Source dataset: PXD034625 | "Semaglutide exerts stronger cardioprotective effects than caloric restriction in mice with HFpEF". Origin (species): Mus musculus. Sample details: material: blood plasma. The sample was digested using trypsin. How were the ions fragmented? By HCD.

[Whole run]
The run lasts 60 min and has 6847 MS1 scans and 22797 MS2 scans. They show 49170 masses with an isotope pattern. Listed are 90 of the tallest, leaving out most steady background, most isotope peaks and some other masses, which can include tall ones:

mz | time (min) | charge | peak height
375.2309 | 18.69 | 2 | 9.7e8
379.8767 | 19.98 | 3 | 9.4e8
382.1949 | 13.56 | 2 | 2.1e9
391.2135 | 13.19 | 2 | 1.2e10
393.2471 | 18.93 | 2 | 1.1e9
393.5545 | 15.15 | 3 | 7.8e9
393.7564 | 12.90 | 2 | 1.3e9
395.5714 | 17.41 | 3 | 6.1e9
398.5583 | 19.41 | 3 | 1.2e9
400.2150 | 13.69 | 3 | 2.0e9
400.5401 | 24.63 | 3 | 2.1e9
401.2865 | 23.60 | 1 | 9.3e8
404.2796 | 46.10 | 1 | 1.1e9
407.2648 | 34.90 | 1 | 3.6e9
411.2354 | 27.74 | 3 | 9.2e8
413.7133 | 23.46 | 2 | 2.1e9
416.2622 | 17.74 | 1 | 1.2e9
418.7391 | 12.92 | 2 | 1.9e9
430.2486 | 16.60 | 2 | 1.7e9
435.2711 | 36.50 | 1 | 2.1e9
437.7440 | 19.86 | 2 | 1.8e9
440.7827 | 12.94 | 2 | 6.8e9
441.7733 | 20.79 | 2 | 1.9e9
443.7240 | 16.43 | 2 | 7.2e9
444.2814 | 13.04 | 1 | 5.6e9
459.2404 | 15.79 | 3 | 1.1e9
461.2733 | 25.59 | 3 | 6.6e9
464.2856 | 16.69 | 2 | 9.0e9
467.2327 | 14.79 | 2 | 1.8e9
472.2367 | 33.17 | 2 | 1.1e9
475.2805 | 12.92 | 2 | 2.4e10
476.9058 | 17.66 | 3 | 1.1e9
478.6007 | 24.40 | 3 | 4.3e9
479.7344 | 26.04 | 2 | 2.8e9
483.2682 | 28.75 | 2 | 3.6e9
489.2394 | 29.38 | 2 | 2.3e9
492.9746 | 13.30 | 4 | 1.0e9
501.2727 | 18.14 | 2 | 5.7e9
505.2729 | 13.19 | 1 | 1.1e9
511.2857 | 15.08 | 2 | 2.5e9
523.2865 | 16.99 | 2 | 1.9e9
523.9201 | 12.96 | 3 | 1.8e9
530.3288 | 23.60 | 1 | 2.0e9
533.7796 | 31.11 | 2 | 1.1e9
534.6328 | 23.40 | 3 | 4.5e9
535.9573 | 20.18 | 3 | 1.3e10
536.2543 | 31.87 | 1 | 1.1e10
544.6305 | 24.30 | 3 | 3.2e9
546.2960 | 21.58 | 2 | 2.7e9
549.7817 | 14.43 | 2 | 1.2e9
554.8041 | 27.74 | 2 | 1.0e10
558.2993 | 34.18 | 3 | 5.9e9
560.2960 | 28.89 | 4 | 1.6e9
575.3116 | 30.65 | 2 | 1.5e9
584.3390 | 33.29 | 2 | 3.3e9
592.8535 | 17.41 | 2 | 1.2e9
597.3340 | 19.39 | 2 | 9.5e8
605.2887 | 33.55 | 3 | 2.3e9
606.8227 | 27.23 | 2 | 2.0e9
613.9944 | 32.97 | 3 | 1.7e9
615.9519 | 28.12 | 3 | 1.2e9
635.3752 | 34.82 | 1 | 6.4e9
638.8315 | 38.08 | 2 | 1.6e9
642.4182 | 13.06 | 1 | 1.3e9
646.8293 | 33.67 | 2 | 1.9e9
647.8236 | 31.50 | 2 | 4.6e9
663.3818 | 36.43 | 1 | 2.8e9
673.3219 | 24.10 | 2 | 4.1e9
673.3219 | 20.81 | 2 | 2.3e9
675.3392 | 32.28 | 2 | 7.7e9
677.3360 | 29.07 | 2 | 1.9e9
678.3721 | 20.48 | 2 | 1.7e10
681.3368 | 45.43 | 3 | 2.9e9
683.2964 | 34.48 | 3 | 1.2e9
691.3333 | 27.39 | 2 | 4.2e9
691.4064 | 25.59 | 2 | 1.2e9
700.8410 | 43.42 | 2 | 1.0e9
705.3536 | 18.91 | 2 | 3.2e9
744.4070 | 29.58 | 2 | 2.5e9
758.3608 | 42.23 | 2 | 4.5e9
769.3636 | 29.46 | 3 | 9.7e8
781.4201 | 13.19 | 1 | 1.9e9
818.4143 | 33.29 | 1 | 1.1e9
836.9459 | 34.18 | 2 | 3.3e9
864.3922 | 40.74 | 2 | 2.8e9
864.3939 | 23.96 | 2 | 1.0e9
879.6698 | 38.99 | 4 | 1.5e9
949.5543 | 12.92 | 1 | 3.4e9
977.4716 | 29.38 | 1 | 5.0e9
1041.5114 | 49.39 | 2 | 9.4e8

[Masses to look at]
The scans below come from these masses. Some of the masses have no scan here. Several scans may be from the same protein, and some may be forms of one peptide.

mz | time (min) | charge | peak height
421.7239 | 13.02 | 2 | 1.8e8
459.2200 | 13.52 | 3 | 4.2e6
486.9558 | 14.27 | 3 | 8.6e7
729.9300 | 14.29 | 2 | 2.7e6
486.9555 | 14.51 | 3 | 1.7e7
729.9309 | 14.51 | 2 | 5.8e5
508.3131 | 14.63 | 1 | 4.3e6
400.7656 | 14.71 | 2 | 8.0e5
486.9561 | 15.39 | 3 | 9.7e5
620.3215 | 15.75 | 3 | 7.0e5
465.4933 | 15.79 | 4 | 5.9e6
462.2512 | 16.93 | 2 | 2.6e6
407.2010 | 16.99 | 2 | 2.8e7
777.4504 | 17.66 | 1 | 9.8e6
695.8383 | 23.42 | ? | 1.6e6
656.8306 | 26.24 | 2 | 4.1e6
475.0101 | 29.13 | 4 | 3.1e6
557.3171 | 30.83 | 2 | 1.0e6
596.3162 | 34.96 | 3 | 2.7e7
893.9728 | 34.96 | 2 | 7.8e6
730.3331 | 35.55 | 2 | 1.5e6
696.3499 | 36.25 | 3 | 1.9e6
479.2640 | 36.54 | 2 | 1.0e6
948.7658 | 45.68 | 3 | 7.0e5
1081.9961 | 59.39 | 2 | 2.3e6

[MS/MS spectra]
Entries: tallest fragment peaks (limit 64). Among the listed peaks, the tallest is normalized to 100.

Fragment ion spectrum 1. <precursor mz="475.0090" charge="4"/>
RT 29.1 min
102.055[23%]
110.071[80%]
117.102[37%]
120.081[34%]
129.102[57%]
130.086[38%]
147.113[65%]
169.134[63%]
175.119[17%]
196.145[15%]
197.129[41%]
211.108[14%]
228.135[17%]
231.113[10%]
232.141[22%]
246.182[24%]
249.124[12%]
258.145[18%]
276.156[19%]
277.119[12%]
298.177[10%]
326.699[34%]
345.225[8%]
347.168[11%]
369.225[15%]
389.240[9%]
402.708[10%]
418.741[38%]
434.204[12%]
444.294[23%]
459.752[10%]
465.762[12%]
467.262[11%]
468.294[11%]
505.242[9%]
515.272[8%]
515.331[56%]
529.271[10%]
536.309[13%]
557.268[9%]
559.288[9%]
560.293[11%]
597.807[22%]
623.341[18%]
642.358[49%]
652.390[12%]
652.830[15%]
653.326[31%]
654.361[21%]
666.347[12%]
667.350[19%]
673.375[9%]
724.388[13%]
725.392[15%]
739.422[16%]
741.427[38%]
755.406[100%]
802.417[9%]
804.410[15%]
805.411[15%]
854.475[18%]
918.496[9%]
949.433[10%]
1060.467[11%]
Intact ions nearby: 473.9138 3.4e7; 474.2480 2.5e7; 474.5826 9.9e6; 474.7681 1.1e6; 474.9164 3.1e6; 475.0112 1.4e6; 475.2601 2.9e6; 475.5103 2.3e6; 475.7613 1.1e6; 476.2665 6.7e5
Interpretation: KFKDAPDGPTVVLT[-18.0106]VDGR
Probability correct: 0.35
Other candidates: KFKDAPDGPTVVLTVD[-18.0106]GR (0.05); another sequence or form (0.60)
The fragments leave the site open.
Identified fragments (best match):
mz,ion
120.08,immonium F
175.12,y1
232.14,y2
347.17,y3
529.27,y5
642.36,y6
741.43,y7
802.42,b7

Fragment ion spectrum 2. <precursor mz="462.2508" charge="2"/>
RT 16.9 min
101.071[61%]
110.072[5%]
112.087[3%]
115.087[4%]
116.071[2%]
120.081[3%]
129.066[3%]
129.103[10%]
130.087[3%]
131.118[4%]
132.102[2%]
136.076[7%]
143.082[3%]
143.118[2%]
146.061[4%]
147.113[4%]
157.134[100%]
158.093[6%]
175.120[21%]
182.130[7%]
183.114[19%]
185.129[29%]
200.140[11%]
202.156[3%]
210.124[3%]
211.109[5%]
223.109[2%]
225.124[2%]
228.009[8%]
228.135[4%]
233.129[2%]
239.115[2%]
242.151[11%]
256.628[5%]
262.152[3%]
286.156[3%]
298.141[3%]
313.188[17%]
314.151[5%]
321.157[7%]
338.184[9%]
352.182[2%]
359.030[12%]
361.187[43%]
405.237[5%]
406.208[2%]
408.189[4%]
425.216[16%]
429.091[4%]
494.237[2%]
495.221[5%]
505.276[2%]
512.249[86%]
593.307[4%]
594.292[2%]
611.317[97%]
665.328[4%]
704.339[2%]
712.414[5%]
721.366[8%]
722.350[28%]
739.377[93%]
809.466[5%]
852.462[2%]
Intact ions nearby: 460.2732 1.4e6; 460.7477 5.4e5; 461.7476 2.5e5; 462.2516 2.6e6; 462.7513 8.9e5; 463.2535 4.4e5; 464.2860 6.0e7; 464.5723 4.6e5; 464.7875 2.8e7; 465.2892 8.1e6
Interpretation: ALQVSSYR
Probability correct: 0.99
Identified fragments:
mz,ion
101.07,immonium Q
112.09,immonium R-NH3
136.08,immonium Y
157.13,a2
158.09,y1-NH3
175.12,y1
185.13,b2
200.14,internal QV-CO
228.14,internal QV
242.15,internal LQ
256.63,y4++
313.19,b3
321.16,y2-NH3
338.18,y2
361.19,y6-H2O++
408.19,y3-NH3
425.22,y3
494.24,y4-H2O
495.22,y4-NH3
512.25,y4
593.31,y5-H2O
594.29,y5-NH3
611.32,y5
721.37,y6-H2O
722.35,y6-NH3
739.38,y6
852.46,y7

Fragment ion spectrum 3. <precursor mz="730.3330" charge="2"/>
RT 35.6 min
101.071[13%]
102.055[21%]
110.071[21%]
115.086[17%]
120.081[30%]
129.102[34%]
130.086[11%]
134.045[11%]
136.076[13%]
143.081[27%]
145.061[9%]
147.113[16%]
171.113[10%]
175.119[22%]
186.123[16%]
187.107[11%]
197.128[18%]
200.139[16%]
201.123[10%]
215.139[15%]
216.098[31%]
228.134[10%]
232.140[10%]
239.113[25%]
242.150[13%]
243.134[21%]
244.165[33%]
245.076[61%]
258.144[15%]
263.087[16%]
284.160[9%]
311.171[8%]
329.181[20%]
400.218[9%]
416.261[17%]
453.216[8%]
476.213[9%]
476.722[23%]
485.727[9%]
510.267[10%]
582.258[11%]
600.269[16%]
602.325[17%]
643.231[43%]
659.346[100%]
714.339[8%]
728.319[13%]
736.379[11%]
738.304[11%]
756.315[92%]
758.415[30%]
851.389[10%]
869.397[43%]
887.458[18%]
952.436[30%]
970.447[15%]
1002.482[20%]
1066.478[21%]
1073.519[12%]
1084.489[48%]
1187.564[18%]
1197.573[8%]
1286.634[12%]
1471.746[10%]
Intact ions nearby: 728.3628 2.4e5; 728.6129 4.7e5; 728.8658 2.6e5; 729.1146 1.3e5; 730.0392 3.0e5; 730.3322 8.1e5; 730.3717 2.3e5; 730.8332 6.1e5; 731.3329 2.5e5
Interpretation: THSDSDILTNIED
Probability correct: 0.99
Identified fragments:
mz,ion
102.06,immonium E
110.07,immonium H
134.05,y1
239.11,b2
245.08,y2-H2O
263.09,y2
311.17,internal LTN-H2O
329.18,internal LTN
476.72,b9-H2O++
485.73,b9++
643.23,b6
728.32,a7
738.30,b7-H2O
756.32,b7
851.39,b8-H2O
869.40,b8
952.44,b9-H2O
970.45,b9
1066.48,b10-H2O
1084.49,b10
1197.57,b11

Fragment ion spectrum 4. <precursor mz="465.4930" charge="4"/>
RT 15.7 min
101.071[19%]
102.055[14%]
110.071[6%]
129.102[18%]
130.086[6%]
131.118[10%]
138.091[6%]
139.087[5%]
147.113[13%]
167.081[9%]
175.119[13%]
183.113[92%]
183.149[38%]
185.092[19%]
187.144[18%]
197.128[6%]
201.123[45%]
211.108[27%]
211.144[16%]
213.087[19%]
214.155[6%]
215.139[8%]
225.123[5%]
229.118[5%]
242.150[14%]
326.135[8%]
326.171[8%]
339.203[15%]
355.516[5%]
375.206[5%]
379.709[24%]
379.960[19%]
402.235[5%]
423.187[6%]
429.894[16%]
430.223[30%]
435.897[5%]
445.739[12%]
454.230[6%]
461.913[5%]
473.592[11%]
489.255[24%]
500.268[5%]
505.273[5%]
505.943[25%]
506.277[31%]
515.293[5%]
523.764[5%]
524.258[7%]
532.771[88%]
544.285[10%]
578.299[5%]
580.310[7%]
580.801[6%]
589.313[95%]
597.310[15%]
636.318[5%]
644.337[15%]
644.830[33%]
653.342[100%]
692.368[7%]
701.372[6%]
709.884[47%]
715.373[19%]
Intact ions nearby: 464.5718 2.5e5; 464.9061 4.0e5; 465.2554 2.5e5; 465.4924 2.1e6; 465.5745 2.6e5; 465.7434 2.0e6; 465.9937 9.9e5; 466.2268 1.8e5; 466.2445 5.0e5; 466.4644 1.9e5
Interpretation: EVDPLQISSHRPHTSR
Probability correct: 0.99
Identified fragments:
mz,ion
101.07,immonium Q
102.06,a1
110.07,immonium H
175.12,y1
183.15,internal PL-CO
185.09,internal DP-CO
201.12,a2
211.11,b2-H2O
211.14,internal PL
213.09,internal DP
214.16,internal LQ-CO
229.12,b2
242.15,internal LQ
326.14,b3-H2O
326.17,internal DPL
339.20,internal PLQ
355.52,y9+++
379.71,y13++++
379.96,y13++++ isotope
423.19,b4-H2O
435.90,y11+++
445.74,y7++
454.23,internal DPLQ
473.59,y12+++
489.26,y8++
505.94,y13+++
506.28,y13+++ isotope
523.76,y9-H2O++
524.26,y9-NH3++
532.77,y9++
544.29,y14+++
580.31,y10-H2O++
580.80,y10-NH3++
589.31,y10++
597.31,y5
644.34,y11-H2O++
644.83,y11-NH3++
653.34,y11++
701.37,y12-NH3++
709.88,y12++

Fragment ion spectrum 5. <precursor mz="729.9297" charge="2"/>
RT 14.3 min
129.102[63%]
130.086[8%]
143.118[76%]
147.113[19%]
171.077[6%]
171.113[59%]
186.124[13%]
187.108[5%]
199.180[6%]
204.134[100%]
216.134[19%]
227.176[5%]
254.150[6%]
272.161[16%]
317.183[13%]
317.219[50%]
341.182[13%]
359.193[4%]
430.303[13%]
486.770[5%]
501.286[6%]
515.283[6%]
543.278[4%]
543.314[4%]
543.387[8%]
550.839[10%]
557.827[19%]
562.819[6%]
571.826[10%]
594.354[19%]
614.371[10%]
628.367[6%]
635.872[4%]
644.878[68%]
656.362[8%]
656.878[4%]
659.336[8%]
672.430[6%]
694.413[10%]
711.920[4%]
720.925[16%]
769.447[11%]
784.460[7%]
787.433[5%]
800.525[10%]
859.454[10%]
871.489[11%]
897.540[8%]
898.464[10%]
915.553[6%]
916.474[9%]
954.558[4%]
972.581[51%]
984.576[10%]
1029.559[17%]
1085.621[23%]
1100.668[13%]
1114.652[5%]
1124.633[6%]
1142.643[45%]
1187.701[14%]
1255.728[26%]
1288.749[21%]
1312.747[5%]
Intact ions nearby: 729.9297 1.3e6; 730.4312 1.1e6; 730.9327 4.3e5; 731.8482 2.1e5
Interpretation: AVTSKGDKELLIGK
Probability correct: 0.99
Identified fragments:
mz,ion
129.10,y1-H2O
130.09,y1-NH3
143.12,a2
147.11,y1
171.11,b2
186.12,y2-H2O
187.11,y2-NH3
199.18,internal LL-CO
204.13,y2
216.13,internal SK
227.18,internal LL
254.15,b3-H2O
272.16,b3
317.18,internal TSK
317.22,y3
341.18,b4-H2O
359.19,b4
430.30,y4
515.28,b10++
543.39,y5
550.84,y10++
562.82,b11-H2O++
571.83,b11++
594.35,y11++
628.37,b12++
635.87,y12-H2O++
644.88,y12++
656.88,b13++
659.34,b7
672.43,y6
694.41,y13++
720.93,p-H2O++
787.43,b8
800.53,y7
897.54,y8-H2O
898.46,b9-H2O
915.55,y8
916.47,b9
954.56,y9-H2O
972.58,y9
1029.56,b10
1100.67,y10
1114.65,a11
1124.63,b11-H2O
1142.64,b11
1187.70,y11
1255.73,b12
1288.75,y12
1312.75,b13

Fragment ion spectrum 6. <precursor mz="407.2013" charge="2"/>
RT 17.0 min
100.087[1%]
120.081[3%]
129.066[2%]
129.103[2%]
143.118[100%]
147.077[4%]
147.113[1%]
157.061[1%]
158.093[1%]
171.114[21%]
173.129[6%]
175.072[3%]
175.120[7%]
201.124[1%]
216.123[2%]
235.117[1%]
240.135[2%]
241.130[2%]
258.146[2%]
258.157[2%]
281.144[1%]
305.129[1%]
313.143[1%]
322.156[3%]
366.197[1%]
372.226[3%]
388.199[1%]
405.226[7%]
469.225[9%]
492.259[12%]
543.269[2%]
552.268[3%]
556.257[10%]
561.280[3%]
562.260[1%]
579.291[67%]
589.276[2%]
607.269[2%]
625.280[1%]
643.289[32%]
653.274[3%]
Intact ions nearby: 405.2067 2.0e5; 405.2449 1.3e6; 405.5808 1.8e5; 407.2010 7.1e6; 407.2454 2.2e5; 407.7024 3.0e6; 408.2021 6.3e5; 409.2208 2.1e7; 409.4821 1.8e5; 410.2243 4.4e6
Interpretation: GLSSFM[+15.9949]R
Probability correct: 0.99
Identified fragments:
mz,ion
120.08,immonium F
143.12,a2
147.08,internal SS-CO
157.06,internal SS-H2O
158.09,y1-NH3
171.11,b2
173.13,internal LS-CO
175.07,internal SS
175.12,y1
201.12,internal LS
240.14,b3-H2O
258.15,b3
258.16,y2-CH4SO
305.13,y2-NH3
313.14,y5-H2O++
322.16,y2
405.23,y3-CH4SO
469.23,y3
492.26,y4-CH4SO
556.26,y4
579.29,y5-CH4SO
625.28,y5-H2O
643.29,y5

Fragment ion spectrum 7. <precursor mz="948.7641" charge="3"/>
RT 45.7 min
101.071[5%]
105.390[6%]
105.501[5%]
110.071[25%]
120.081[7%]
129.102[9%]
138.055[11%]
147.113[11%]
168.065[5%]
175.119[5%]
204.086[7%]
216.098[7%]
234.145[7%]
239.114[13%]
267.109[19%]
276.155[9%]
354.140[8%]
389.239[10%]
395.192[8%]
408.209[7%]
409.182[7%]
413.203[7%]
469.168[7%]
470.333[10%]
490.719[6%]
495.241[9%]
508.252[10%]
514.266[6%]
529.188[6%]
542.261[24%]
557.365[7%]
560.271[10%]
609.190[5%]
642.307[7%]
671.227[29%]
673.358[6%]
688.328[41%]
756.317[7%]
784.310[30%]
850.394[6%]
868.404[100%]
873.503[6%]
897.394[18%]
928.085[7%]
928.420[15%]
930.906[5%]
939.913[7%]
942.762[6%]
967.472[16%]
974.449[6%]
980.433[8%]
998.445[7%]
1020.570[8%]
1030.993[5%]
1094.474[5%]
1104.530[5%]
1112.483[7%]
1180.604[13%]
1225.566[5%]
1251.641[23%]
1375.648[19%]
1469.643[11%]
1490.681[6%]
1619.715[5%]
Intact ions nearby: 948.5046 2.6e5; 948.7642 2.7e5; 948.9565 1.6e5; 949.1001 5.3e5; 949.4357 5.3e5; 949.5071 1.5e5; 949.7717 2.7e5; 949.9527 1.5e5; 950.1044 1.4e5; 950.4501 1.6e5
Interpretation: [+27.9949]-THSDSDILTNIEDPSSHVPEFSSSSK
Probability correct: 0.55
Other candidates: THS[+27.9949]DSDILTNIEDPSSHVPEFSSSSK (0.20); T[+27.9949]HSDSDILTNIEDPSSHVPEFSSSSK (0.10)
The fragments leave the site open.
Identified fragments (best match):
mz,ion
110.07,immonium H
120.08,immonium F
129.10,y1-H2O
147.11,y1
216.10,internal TN
234.15,y2
239.11,a2
267.11,b2
354.14,b3
408.21,y4
409.18,internal PSSH
469.17,b4
490.72,b9-H2O++
495.24,y5
508.25,internal PSSHV
642.31,y6
671.23,b6
688.33,y13++
756.32,a7
784.31,b7
850.39,y8-H2O
868.40,y8
897.39,b8
930.91,b17-NH3++
942.76,p-H2O+++
967.47,y9
974.45,y18++
980.43,b9-H2O
998.45,b9
1030.99,y19++
1094.47,b10-H2O
1104.53,y10
1112.48,b10
1225.57,b11
1375.65,y13
1469.64,b13
1490.68,y14
1619.72,y15

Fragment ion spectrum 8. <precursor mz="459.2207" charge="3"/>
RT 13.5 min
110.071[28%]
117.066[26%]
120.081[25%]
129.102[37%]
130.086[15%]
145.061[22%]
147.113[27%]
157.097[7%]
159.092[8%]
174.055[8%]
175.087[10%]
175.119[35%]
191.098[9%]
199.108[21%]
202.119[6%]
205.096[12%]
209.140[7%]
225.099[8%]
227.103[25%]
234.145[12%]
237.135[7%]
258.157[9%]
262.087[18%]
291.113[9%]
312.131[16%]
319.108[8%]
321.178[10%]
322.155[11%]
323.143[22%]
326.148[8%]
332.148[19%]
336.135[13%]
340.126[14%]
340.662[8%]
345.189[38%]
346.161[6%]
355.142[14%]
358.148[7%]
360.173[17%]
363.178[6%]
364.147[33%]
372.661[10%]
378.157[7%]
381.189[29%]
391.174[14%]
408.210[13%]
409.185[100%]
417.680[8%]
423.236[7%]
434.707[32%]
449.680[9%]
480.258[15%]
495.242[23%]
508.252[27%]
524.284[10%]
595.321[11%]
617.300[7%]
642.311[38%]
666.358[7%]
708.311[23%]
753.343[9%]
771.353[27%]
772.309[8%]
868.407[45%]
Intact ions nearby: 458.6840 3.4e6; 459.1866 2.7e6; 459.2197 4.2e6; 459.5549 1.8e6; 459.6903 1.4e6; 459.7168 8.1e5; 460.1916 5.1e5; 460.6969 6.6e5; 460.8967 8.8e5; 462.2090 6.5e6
Interpretation: PSSHVPEFSSSSK
Probability correct: 0.99
Identified fragments:
mz,ion
110.07,immonium H
120.08,immonium F
129.10,y1-H2O
130.09,y1-NH3
147.11,y1
157.10,a2
199.11,internal PE-CO
205.10,b4++
209.14,internal HV-CO
225.10,internal SH
227.10,internal PE
234.15,y2
237.14,internal HV
312.13,internal SSH
321.18,y3
381.19,a4
391.17,b4-H2O
408.21,y4
409.19,b4
434.71,y8++
480.26,a5
495.24,y5
508.25,b5
642.31,y6
753.34,y7-H2O
771.35,y7
868.41,y8

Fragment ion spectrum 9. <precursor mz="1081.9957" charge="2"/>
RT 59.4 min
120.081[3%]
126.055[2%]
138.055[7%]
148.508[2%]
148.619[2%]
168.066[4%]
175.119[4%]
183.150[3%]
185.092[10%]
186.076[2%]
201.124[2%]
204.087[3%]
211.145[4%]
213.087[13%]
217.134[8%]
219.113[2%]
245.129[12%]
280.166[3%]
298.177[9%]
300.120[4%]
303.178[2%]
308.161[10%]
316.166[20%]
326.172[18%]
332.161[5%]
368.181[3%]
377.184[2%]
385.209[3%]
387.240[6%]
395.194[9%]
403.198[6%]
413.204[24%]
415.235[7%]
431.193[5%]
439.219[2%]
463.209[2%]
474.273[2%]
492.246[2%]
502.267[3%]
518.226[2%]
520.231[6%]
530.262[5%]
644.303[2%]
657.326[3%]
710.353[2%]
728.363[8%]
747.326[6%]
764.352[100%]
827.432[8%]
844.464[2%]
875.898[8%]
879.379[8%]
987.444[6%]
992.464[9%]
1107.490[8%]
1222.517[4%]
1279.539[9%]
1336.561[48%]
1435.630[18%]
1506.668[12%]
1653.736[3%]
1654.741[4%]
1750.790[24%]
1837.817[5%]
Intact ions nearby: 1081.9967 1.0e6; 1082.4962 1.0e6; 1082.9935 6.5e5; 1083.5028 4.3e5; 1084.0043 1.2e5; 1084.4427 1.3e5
Interpretation: DPLSPFAVGGDDLDPFGC[+57.0215]QR
Probability correct: 0.99
Identified fragments:
mz,ion
120.08,immonium F
175.12,y1
183.15,internal PL-CO
185.09,a2
201.12,internal LS
211.15,internal PL
213.09,b2
217.13,internal PF-CO
219.11,internal FA
245.13,internal PF
298.18,a3
303.18,y2
308.16,b3-H2O
316.17,internal PFA
326.17,b3
332.16,internal SPF
385.21,a4
395.19,b4-H2O
403.20,internal SPFA
413.20,b4
415.24,internal PFAV
463.21,y3
492.25,b5-H2O
520.23,y4
657.33,b6
710.35,b7-H2O
728.36,b7
747.33,y6-NH3
764.35,y6
827.43,b8
875.90,y16++
879.38,y7
992.46,y8
1107.49,y9
1222.52,y10
1279.54,y11
1336.56,y12
1435.63,y13
1506.67,y14
1653.74,y15
1654.74,y15 isotope
1750.79,y16
1837.82,y17

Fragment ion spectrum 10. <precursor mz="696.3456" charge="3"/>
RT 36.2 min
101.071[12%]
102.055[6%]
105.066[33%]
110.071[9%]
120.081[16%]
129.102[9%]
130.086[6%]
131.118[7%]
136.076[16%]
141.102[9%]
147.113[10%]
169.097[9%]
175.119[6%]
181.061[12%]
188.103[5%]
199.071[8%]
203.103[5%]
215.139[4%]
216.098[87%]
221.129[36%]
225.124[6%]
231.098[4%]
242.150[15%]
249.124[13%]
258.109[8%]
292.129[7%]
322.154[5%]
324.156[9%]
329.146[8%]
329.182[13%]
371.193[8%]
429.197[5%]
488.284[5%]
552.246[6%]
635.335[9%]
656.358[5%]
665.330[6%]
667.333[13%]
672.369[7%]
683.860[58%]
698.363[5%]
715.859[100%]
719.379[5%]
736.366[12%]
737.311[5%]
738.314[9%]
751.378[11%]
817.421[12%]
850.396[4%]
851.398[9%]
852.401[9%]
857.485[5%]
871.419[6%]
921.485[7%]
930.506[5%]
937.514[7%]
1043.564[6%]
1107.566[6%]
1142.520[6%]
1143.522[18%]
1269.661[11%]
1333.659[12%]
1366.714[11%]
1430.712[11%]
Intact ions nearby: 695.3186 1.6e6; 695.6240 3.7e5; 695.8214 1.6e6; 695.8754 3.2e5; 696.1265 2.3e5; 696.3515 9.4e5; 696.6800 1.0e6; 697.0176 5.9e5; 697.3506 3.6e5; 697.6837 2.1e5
Interpretation: SQLQEAPPEWK[+57.0215]ALTEM[+15.9949]R
Probability correct: 0.75
Other candidates: another sequence or form (0.25)
Identified fragments:
mz,ion
101.07,immonium Q
102.06,immonium E
175.12,y1
188.10,a2
199.07,b2-NH3
216.10,b2
322.15,y2
324.16,internal PPE
329.15,internal QEA
329.18,b3
371.19,internal LQE
552.25,y4
635.34,y10-CH4SO++
665.33,y5
667.33,y10++
672.37,y6-CH4SO
683.86,y11-CH4SO++
715.86,y11++
719.38,y12-CH4SO++
736.37,y6
751.38,y12++
857.49,y7-CH4SO
871.42,y14-NH3++
921.49,y7
1043.56,y8-CH4SO
1107.57,y8
1269.66,y10-CH4SO
1333.66,y10
1366.71,y11-CH4SO
1430.71,y11

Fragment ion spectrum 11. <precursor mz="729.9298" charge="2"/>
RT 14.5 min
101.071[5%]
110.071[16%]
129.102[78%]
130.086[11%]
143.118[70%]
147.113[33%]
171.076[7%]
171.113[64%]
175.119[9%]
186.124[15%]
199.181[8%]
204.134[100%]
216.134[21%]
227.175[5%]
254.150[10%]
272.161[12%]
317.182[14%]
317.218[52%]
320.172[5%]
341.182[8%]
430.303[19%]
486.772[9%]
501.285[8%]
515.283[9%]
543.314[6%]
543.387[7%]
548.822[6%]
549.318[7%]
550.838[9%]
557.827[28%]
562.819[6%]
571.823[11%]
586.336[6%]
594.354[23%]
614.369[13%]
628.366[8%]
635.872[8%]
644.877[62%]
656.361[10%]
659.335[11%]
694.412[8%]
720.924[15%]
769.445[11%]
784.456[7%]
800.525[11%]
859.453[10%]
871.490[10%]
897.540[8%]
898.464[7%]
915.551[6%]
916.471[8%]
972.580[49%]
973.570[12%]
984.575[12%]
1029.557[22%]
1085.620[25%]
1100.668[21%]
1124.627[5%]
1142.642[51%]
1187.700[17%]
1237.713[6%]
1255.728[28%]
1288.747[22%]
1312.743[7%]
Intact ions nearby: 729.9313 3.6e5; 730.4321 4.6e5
Same precursor as scan 5 and at about the same time. The peaks in common include scan 5's y9, y10, y10++, y11, y11++, y12, y12++ and y13++.
Interpretation: AVTSKGDKELLIGK
Probability correct: 0.99
Identified fragments:
mz,ion
129.10,y1-H2O
130.09,y1-NH3
143.12,a2
147.11,y1
171.11,b2
186.12,y2-H2O
199.18,internal LL-CO
204.13,y2
216.13,internal SK
227.18,internal LL
254.15,b3-H2O
272.16,b3
317.18,internal TSK
317.22,y3
341.18,b4-H2O
430.30,y4
515.28,b10++
543.39,y5
550.84,y10++
562.82,b11-H2O++
571.82,b11++
594.35,y11++
628.37,b12++
635.87,y12-H2O++
644.88,y12++
659.34,b7
694.41,y13++
720.92,p-H2O++
800.53,y7
897.54,y8-H2O
898.46,b9-H2O
915.55,y8
916.47,b9
972.58,y9
1029.56,b10
1100.67,y10
1124.63,b11-H2O
1142.64,b11
1187.70,y11
1237.71,b12-H2O
1255.73,b12
1288.75,y12
1312.74,b13

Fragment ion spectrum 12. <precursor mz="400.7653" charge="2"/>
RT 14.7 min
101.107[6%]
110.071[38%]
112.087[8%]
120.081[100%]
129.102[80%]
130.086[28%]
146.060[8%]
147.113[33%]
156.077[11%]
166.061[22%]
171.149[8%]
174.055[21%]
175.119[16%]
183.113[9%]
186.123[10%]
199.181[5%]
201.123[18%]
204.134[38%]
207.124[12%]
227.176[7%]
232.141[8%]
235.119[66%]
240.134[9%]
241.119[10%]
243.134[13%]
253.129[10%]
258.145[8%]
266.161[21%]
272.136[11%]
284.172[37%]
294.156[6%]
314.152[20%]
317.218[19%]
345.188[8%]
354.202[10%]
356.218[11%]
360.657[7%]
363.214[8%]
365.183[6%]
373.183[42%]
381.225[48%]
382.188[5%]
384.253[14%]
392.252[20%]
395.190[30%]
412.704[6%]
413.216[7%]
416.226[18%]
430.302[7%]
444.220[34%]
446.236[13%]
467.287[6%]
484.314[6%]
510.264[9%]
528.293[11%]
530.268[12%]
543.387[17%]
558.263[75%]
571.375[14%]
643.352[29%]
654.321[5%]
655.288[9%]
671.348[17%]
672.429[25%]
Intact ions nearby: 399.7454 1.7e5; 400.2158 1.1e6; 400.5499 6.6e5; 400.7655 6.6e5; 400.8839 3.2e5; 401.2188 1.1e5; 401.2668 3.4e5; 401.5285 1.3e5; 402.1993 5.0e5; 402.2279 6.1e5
Against scan 5, this peptide measures about 658.33 Da lighter. Recurring here: that scan's y1, y2, y3, y4, y5 and y6. Shifted by that mass: that scan's b9 to 258.15 (b2 here), b11 to 484.31 (b4 here).
Interpretation: KELLIGK
Probability correct: 0.99
Identified fragments:
mz,ion
101.11,a1
129.10,y1-H2O
130.09,y1-NH3
147.11,y1
186.12,y2-H2O
204.13,y2
240.13,b2-H2O
241.12,b2-NH3
258.15,b2
317.22,y3
354.20,b3-NH3
392.25,p-NH3++
430.30,y4
467.29,b4-NH3
484.31,b4
543.39,y5
672.43,y6

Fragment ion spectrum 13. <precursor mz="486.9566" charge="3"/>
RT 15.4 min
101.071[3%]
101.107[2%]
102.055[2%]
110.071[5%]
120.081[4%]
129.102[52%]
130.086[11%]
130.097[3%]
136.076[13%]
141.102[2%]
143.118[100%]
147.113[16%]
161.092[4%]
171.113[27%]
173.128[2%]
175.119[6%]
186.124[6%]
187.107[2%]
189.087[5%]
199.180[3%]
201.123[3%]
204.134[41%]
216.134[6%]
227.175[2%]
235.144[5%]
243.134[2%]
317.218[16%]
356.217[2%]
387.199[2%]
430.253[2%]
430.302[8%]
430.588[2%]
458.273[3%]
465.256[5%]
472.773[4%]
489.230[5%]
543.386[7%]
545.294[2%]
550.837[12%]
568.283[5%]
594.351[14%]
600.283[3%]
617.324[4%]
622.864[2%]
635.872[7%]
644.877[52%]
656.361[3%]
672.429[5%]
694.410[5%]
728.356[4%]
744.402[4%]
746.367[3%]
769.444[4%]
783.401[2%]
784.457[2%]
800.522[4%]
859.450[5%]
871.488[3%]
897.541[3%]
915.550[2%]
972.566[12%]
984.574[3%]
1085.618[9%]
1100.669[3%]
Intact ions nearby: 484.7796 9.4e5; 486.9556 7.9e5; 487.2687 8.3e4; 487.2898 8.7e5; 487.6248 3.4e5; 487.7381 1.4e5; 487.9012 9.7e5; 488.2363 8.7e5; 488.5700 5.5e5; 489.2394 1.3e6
Same neutral mass as scan 11, in a different charge state. Recurring here: that scan's y7, y8, y9, y10, y10++, y11++, y12++ and y13++.
Interpretation: AVTSKGDKELLIGK
Probability correct: 0.99
Identified fragments:
mz,ion
101.11,immonium K
102.06,immonium E
129.10,y1-H2O
130.09,y1-NH3
143.12,a2
147.11,y1
161.09,internal TS-CO
171.11,b2
173.13,internal VT-CO
186.12,y2-H2O
187.11,y2-NH3
189.09,internal TS
199.18,internal LL-CO
201.12,internal VT
204.13,y2
216.13,internal SK
227.18,internal LL
235.14,b5-H2O++
243.13,internal EL
317.22,y3
356.22,internal ELL
430.25,y12+++
430.30,y4
430.59,y12+++ isotope
543.39,y5
550.84,y10++
594.35,y11++
635.87,y12-H2O++
644.88,y12++
672.43,y6
694.41,y13++
800.52,y7
897.54,y8-H2O
915.55,y8
972.57,y9
1100.67,y10

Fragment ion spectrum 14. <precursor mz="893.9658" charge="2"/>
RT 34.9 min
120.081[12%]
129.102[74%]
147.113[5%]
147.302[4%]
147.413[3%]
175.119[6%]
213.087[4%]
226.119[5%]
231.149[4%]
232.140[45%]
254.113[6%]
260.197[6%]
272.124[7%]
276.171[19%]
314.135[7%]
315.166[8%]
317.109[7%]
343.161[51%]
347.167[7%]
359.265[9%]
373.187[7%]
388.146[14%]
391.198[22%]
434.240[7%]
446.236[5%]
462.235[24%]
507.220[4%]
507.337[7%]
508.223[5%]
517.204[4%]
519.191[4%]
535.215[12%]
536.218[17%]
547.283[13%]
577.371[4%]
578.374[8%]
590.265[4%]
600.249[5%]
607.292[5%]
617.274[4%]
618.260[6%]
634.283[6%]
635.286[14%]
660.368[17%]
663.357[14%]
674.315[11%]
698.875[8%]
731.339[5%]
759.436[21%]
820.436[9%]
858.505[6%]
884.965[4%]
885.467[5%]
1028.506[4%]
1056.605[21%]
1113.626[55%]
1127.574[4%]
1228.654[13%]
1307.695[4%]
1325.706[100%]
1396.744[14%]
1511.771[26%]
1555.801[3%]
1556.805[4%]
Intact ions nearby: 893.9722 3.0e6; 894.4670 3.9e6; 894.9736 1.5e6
Interpretation: FKDAPDGPTVVLTVDGR
Probability correct: 0.90
Identified fragments:
mz,ion
120.08,immonium F
175.12,y1
213.09,internal PD
232.14,y2
272.12,internal VDG
276.17,b2
315.17,internal KDA
347.17,y3
373.19,b3-H2O
391.20,b3
434.24,a4
446.24,y4
462.24,b4
547.28,y5
660.37,y6
663.36,y13++
674.32,b6
698.88,y14++
731.34,b7
759.44,y7
820.44,y16++
858.51,y8
884.97,p-H2O++
885.47,p-H2O++ isotope
1028.51,b10
1056.61,y10
1113.63,y11
1127.57,b11
1228.65,y12
1307.70,y13-H2O
1325.71,y13
1396.74,y14
1511.77,y15
1555.80,b15
1556.81,b15 isotope

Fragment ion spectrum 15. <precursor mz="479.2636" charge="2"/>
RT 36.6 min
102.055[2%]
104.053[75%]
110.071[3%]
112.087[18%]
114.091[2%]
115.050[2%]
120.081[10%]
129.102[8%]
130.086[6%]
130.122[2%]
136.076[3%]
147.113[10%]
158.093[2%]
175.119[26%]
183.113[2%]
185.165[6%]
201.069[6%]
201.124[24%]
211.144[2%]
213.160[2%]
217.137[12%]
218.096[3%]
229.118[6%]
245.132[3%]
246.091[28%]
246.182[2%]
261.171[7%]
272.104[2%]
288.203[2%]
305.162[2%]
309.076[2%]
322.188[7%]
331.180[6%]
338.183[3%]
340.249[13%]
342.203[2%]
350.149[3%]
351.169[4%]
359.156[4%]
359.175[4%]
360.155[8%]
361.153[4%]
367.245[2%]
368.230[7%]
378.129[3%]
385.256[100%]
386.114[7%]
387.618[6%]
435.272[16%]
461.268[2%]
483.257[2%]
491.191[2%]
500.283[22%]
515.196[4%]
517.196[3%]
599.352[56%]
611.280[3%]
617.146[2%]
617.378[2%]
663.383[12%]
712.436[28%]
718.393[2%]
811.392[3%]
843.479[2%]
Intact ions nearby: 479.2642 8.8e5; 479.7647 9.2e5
Interpretation: GGMIVDPLR
Probability correct: 0.99
Identified fragments:
mz,ion
104.05,immonium M
112.09,immonium R-NH3
115.05,b2
158.09,y1-NH3
175.12,y1
185.17,internal IV-CO
211.14,internal PL
213.16,internal IV
217.14,internal MI-CO
218.10,a3
245.13,internal MI
246.09,b3
288.20,y2
331.18,a4
359.18,b4
367.25,y3-H2O
368.23,y3-NH3
385.26,y3
483.26,y4-NH3
500.28,y4
599.35,y5
712.44,y6
843.48,y7

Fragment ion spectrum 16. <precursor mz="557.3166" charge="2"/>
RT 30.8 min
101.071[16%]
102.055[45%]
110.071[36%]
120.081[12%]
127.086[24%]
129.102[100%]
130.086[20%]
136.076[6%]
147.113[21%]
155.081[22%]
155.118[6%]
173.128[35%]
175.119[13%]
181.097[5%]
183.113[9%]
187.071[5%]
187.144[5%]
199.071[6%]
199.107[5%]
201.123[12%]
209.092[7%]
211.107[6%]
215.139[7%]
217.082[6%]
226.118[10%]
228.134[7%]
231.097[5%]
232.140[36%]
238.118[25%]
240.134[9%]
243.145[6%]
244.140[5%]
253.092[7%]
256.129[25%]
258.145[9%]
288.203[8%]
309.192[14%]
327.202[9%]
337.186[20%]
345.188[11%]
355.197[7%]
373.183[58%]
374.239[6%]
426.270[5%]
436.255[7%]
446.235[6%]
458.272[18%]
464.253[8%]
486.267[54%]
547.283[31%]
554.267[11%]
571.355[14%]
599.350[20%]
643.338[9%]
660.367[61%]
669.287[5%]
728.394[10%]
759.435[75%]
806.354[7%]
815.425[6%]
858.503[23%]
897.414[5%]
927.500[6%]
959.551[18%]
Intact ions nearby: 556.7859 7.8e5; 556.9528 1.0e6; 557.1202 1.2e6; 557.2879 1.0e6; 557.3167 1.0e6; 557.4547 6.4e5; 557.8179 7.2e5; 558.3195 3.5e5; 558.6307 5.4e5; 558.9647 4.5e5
Compared with scan 14, this peptide measures about 673.30 Da lighter. Shared peaks include scan 14's y1, y2, y4, y5, y6, y7 and y8. Shifted by that mass: that scan's b10 to 355.20 (b4 here).
Interpretation: GPTVVLTVDGR
Probability correct: 0.99
Identified fragments:
mz,ion
127.09,a2
155.08,b2
175.12,y1
228.13,a3
232.14,y2
238.12,b3-H2O
256.13,b3
327.20,a4
337.19,b4-H2O
355.20,b4
436.26,b5-H2O
446.24,y4
547.28,y5
643.34,y6-NH3
660.37,y6
759.44,y7
858.50,y8
959.55,y9

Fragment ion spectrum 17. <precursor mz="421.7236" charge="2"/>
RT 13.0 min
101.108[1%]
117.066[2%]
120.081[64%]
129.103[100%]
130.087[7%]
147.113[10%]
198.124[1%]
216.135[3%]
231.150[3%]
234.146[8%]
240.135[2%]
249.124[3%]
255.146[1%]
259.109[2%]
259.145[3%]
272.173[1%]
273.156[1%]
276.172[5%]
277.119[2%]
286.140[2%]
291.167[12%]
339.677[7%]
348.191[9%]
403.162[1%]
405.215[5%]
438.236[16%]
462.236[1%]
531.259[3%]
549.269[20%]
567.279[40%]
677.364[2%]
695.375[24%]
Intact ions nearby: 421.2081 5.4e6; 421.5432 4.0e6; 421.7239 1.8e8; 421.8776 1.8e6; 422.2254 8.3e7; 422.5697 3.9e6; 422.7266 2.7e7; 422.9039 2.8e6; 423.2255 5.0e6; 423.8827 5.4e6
Interpretation: FKEFGSK
Probability correct: 0.99
Identified fragments:
mz,ion
101.11,immonium K
120.08,immonium F
129.10,y1-H2O
130.09,y1-NH3
147.11,y1
216.14,y2-H2O
234.15,y2
249.12,internal EF-CO
259.11,internal EF-H2O
259.15,b2-NH3
273.16,y3-H2O
276.17,b2
277.12,internal EF
291.17,y3
339.68,y6-NH3++
348.19,y6++
405.22,b3
438.24,y4
462.24,internal KEFG
549.27,y5-H2O
567.28,y5
677.36,y6-H2O
695.38,y6

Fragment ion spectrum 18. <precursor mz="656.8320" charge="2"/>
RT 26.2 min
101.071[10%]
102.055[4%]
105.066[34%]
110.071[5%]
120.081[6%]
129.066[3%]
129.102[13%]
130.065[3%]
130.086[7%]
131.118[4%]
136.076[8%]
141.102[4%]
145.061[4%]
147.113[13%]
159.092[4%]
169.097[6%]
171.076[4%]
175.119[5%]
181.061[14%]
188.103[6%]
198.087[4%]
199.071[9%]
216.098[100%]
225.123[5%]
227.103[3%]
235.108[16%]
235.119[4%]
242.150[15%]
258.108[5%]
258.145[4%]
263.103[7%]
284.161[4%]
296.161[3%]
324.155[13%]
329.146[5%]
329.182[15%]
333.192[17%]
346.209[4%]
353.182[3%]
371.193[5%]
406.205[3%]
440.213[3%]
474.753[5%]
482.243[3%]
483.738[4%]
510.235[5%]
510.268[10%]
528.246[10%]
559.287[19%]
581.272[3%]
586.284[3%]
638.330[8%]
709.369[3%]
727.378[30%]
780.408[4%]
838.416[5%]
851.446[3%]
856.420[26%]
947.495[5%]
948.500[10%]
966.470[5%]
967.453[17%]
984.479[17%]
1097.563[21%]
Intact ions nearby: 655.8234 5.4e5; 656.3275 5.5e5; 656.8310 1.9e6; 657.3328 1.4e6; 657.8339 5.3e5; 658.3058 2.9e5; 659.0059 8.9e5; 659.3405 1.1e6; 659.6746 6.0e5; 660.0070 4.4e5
Interpretation: SQLQEAPPEWK
Probability correct: 0.99
Identified fragments:
mz,ion
101.07,immonium Q
102.06,immonium E
129.10,y1-H2O
130.09,y1-NH3
141.10,internal AP-CO
147.11,y1
159.09,immonium W
169.10,internal AP
188.10,a2
198.09,b2-H2O
199.07,b2-NH3
216.10,b2
227.10,internal PE
242.15,internal QL
258.11,internal QE
324.16,internal PPE
329.15,internal QEA
329.18,b3
333.19,y2
353.18,internal LQE-H2O
371.19,internal LQE
440.21,b4-NH3
483.74,y8-H2O++
510.24,internal PPEW
559.29,y4
586.28,b5
638.33,y5-H2O
709.37,y6-H2O
727.38,y6
838.42,y7-H2O
856.42,y7
966.47,y8-H2O
967.45,y8-NH3
984.48,y8
1097.56,y9

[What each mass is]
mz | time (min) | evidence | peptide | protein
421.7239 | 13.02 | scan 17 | FKEFGSK | Fga
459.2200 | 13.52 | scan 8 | PSSHVPEFSSSSK | Fga
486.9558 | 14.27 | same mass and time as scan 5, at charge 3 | AVTSKGDKELLIGK | Fga
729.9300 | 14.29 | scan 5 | AVTSKGDKELLIGK | Fga
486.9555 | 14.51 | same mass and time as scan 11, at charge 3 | AVTSKGDKELLIGK | Fga
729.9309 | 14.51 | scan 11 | AVTSKGDKELLIGK | Fga
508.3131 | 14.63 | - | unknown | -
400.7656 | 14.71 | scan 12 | KELLIGK | Fga
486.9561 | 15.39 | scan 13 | AVTSKGDKELLIGK | Fga
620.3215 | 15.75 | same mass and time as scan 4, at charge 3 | EVDPLQISSHRPHTSR | Psmf1
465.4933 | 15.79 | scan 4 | EVDPLQISSHRPHTSR | Psmf1
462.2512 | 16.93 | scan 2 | ALQVSSYR | Fga
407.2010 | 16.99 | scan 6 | GLSSFM[+15.9949]R | F12
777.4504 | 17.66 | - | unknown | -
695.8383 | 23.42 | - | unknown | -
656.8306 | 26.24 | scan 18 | SQLQEAPPEWK | Fga
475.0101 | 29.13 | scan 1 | KFKDAPDGPTVVLT[-18.0106]VDGR (only a guess) | F12, if the peptide is right
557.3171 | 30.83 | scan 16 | GPTVVLTVDGR | F12
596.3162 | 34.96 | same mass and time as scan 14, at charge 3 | FKDAPDGPTVVLTVDGR | F12
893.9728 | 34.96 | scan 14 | FKDAPDGPTVVLTVDGR | F12
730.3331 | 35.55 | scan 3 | THSDSDILTNIED | Fga
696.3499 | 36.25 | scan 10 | SQLQEAPPEWK[+57.0215]ALTEM[+15.9949]R (uncertain) | Fga, if the peptide is right
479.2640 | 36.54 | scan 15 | GGMIVDPLR | Psmf1
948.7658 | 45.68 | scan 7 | [+27.9949]-THSDSDILTNIEDPSSHVPEFSSSSK (site uncertain) | Fga
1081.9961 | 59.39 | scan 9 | DPLSPFAVGGDDLDPFGC[+57.0215]QR | Psmf1

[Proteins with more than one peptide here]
- Scans 2, 3, 5, 7, 8, 11, 12, 13, 17 and 18: 8 peptides of Fibrinogen alpha chain (Fga, E9PV24). These scans cover residues 240-250, 380-393, 479-511 and 675-682 of its 789 residues. Scan 10 may belong here too.
- Scans 4, 9 and 15: 3 peptides of Proteasome inhibitor PI31 subunit (Psmf1, Q8BHL8). These scans cover residues 165-180 and 186-214 of its 271 residues.
- Scans 6, 14 and 16: 3 peptides of Coagulation factor XII (F12, Q80YC5). These scans cover residues 29-45 and 348-354 of its 597 residues. Scan 1 may belong here too.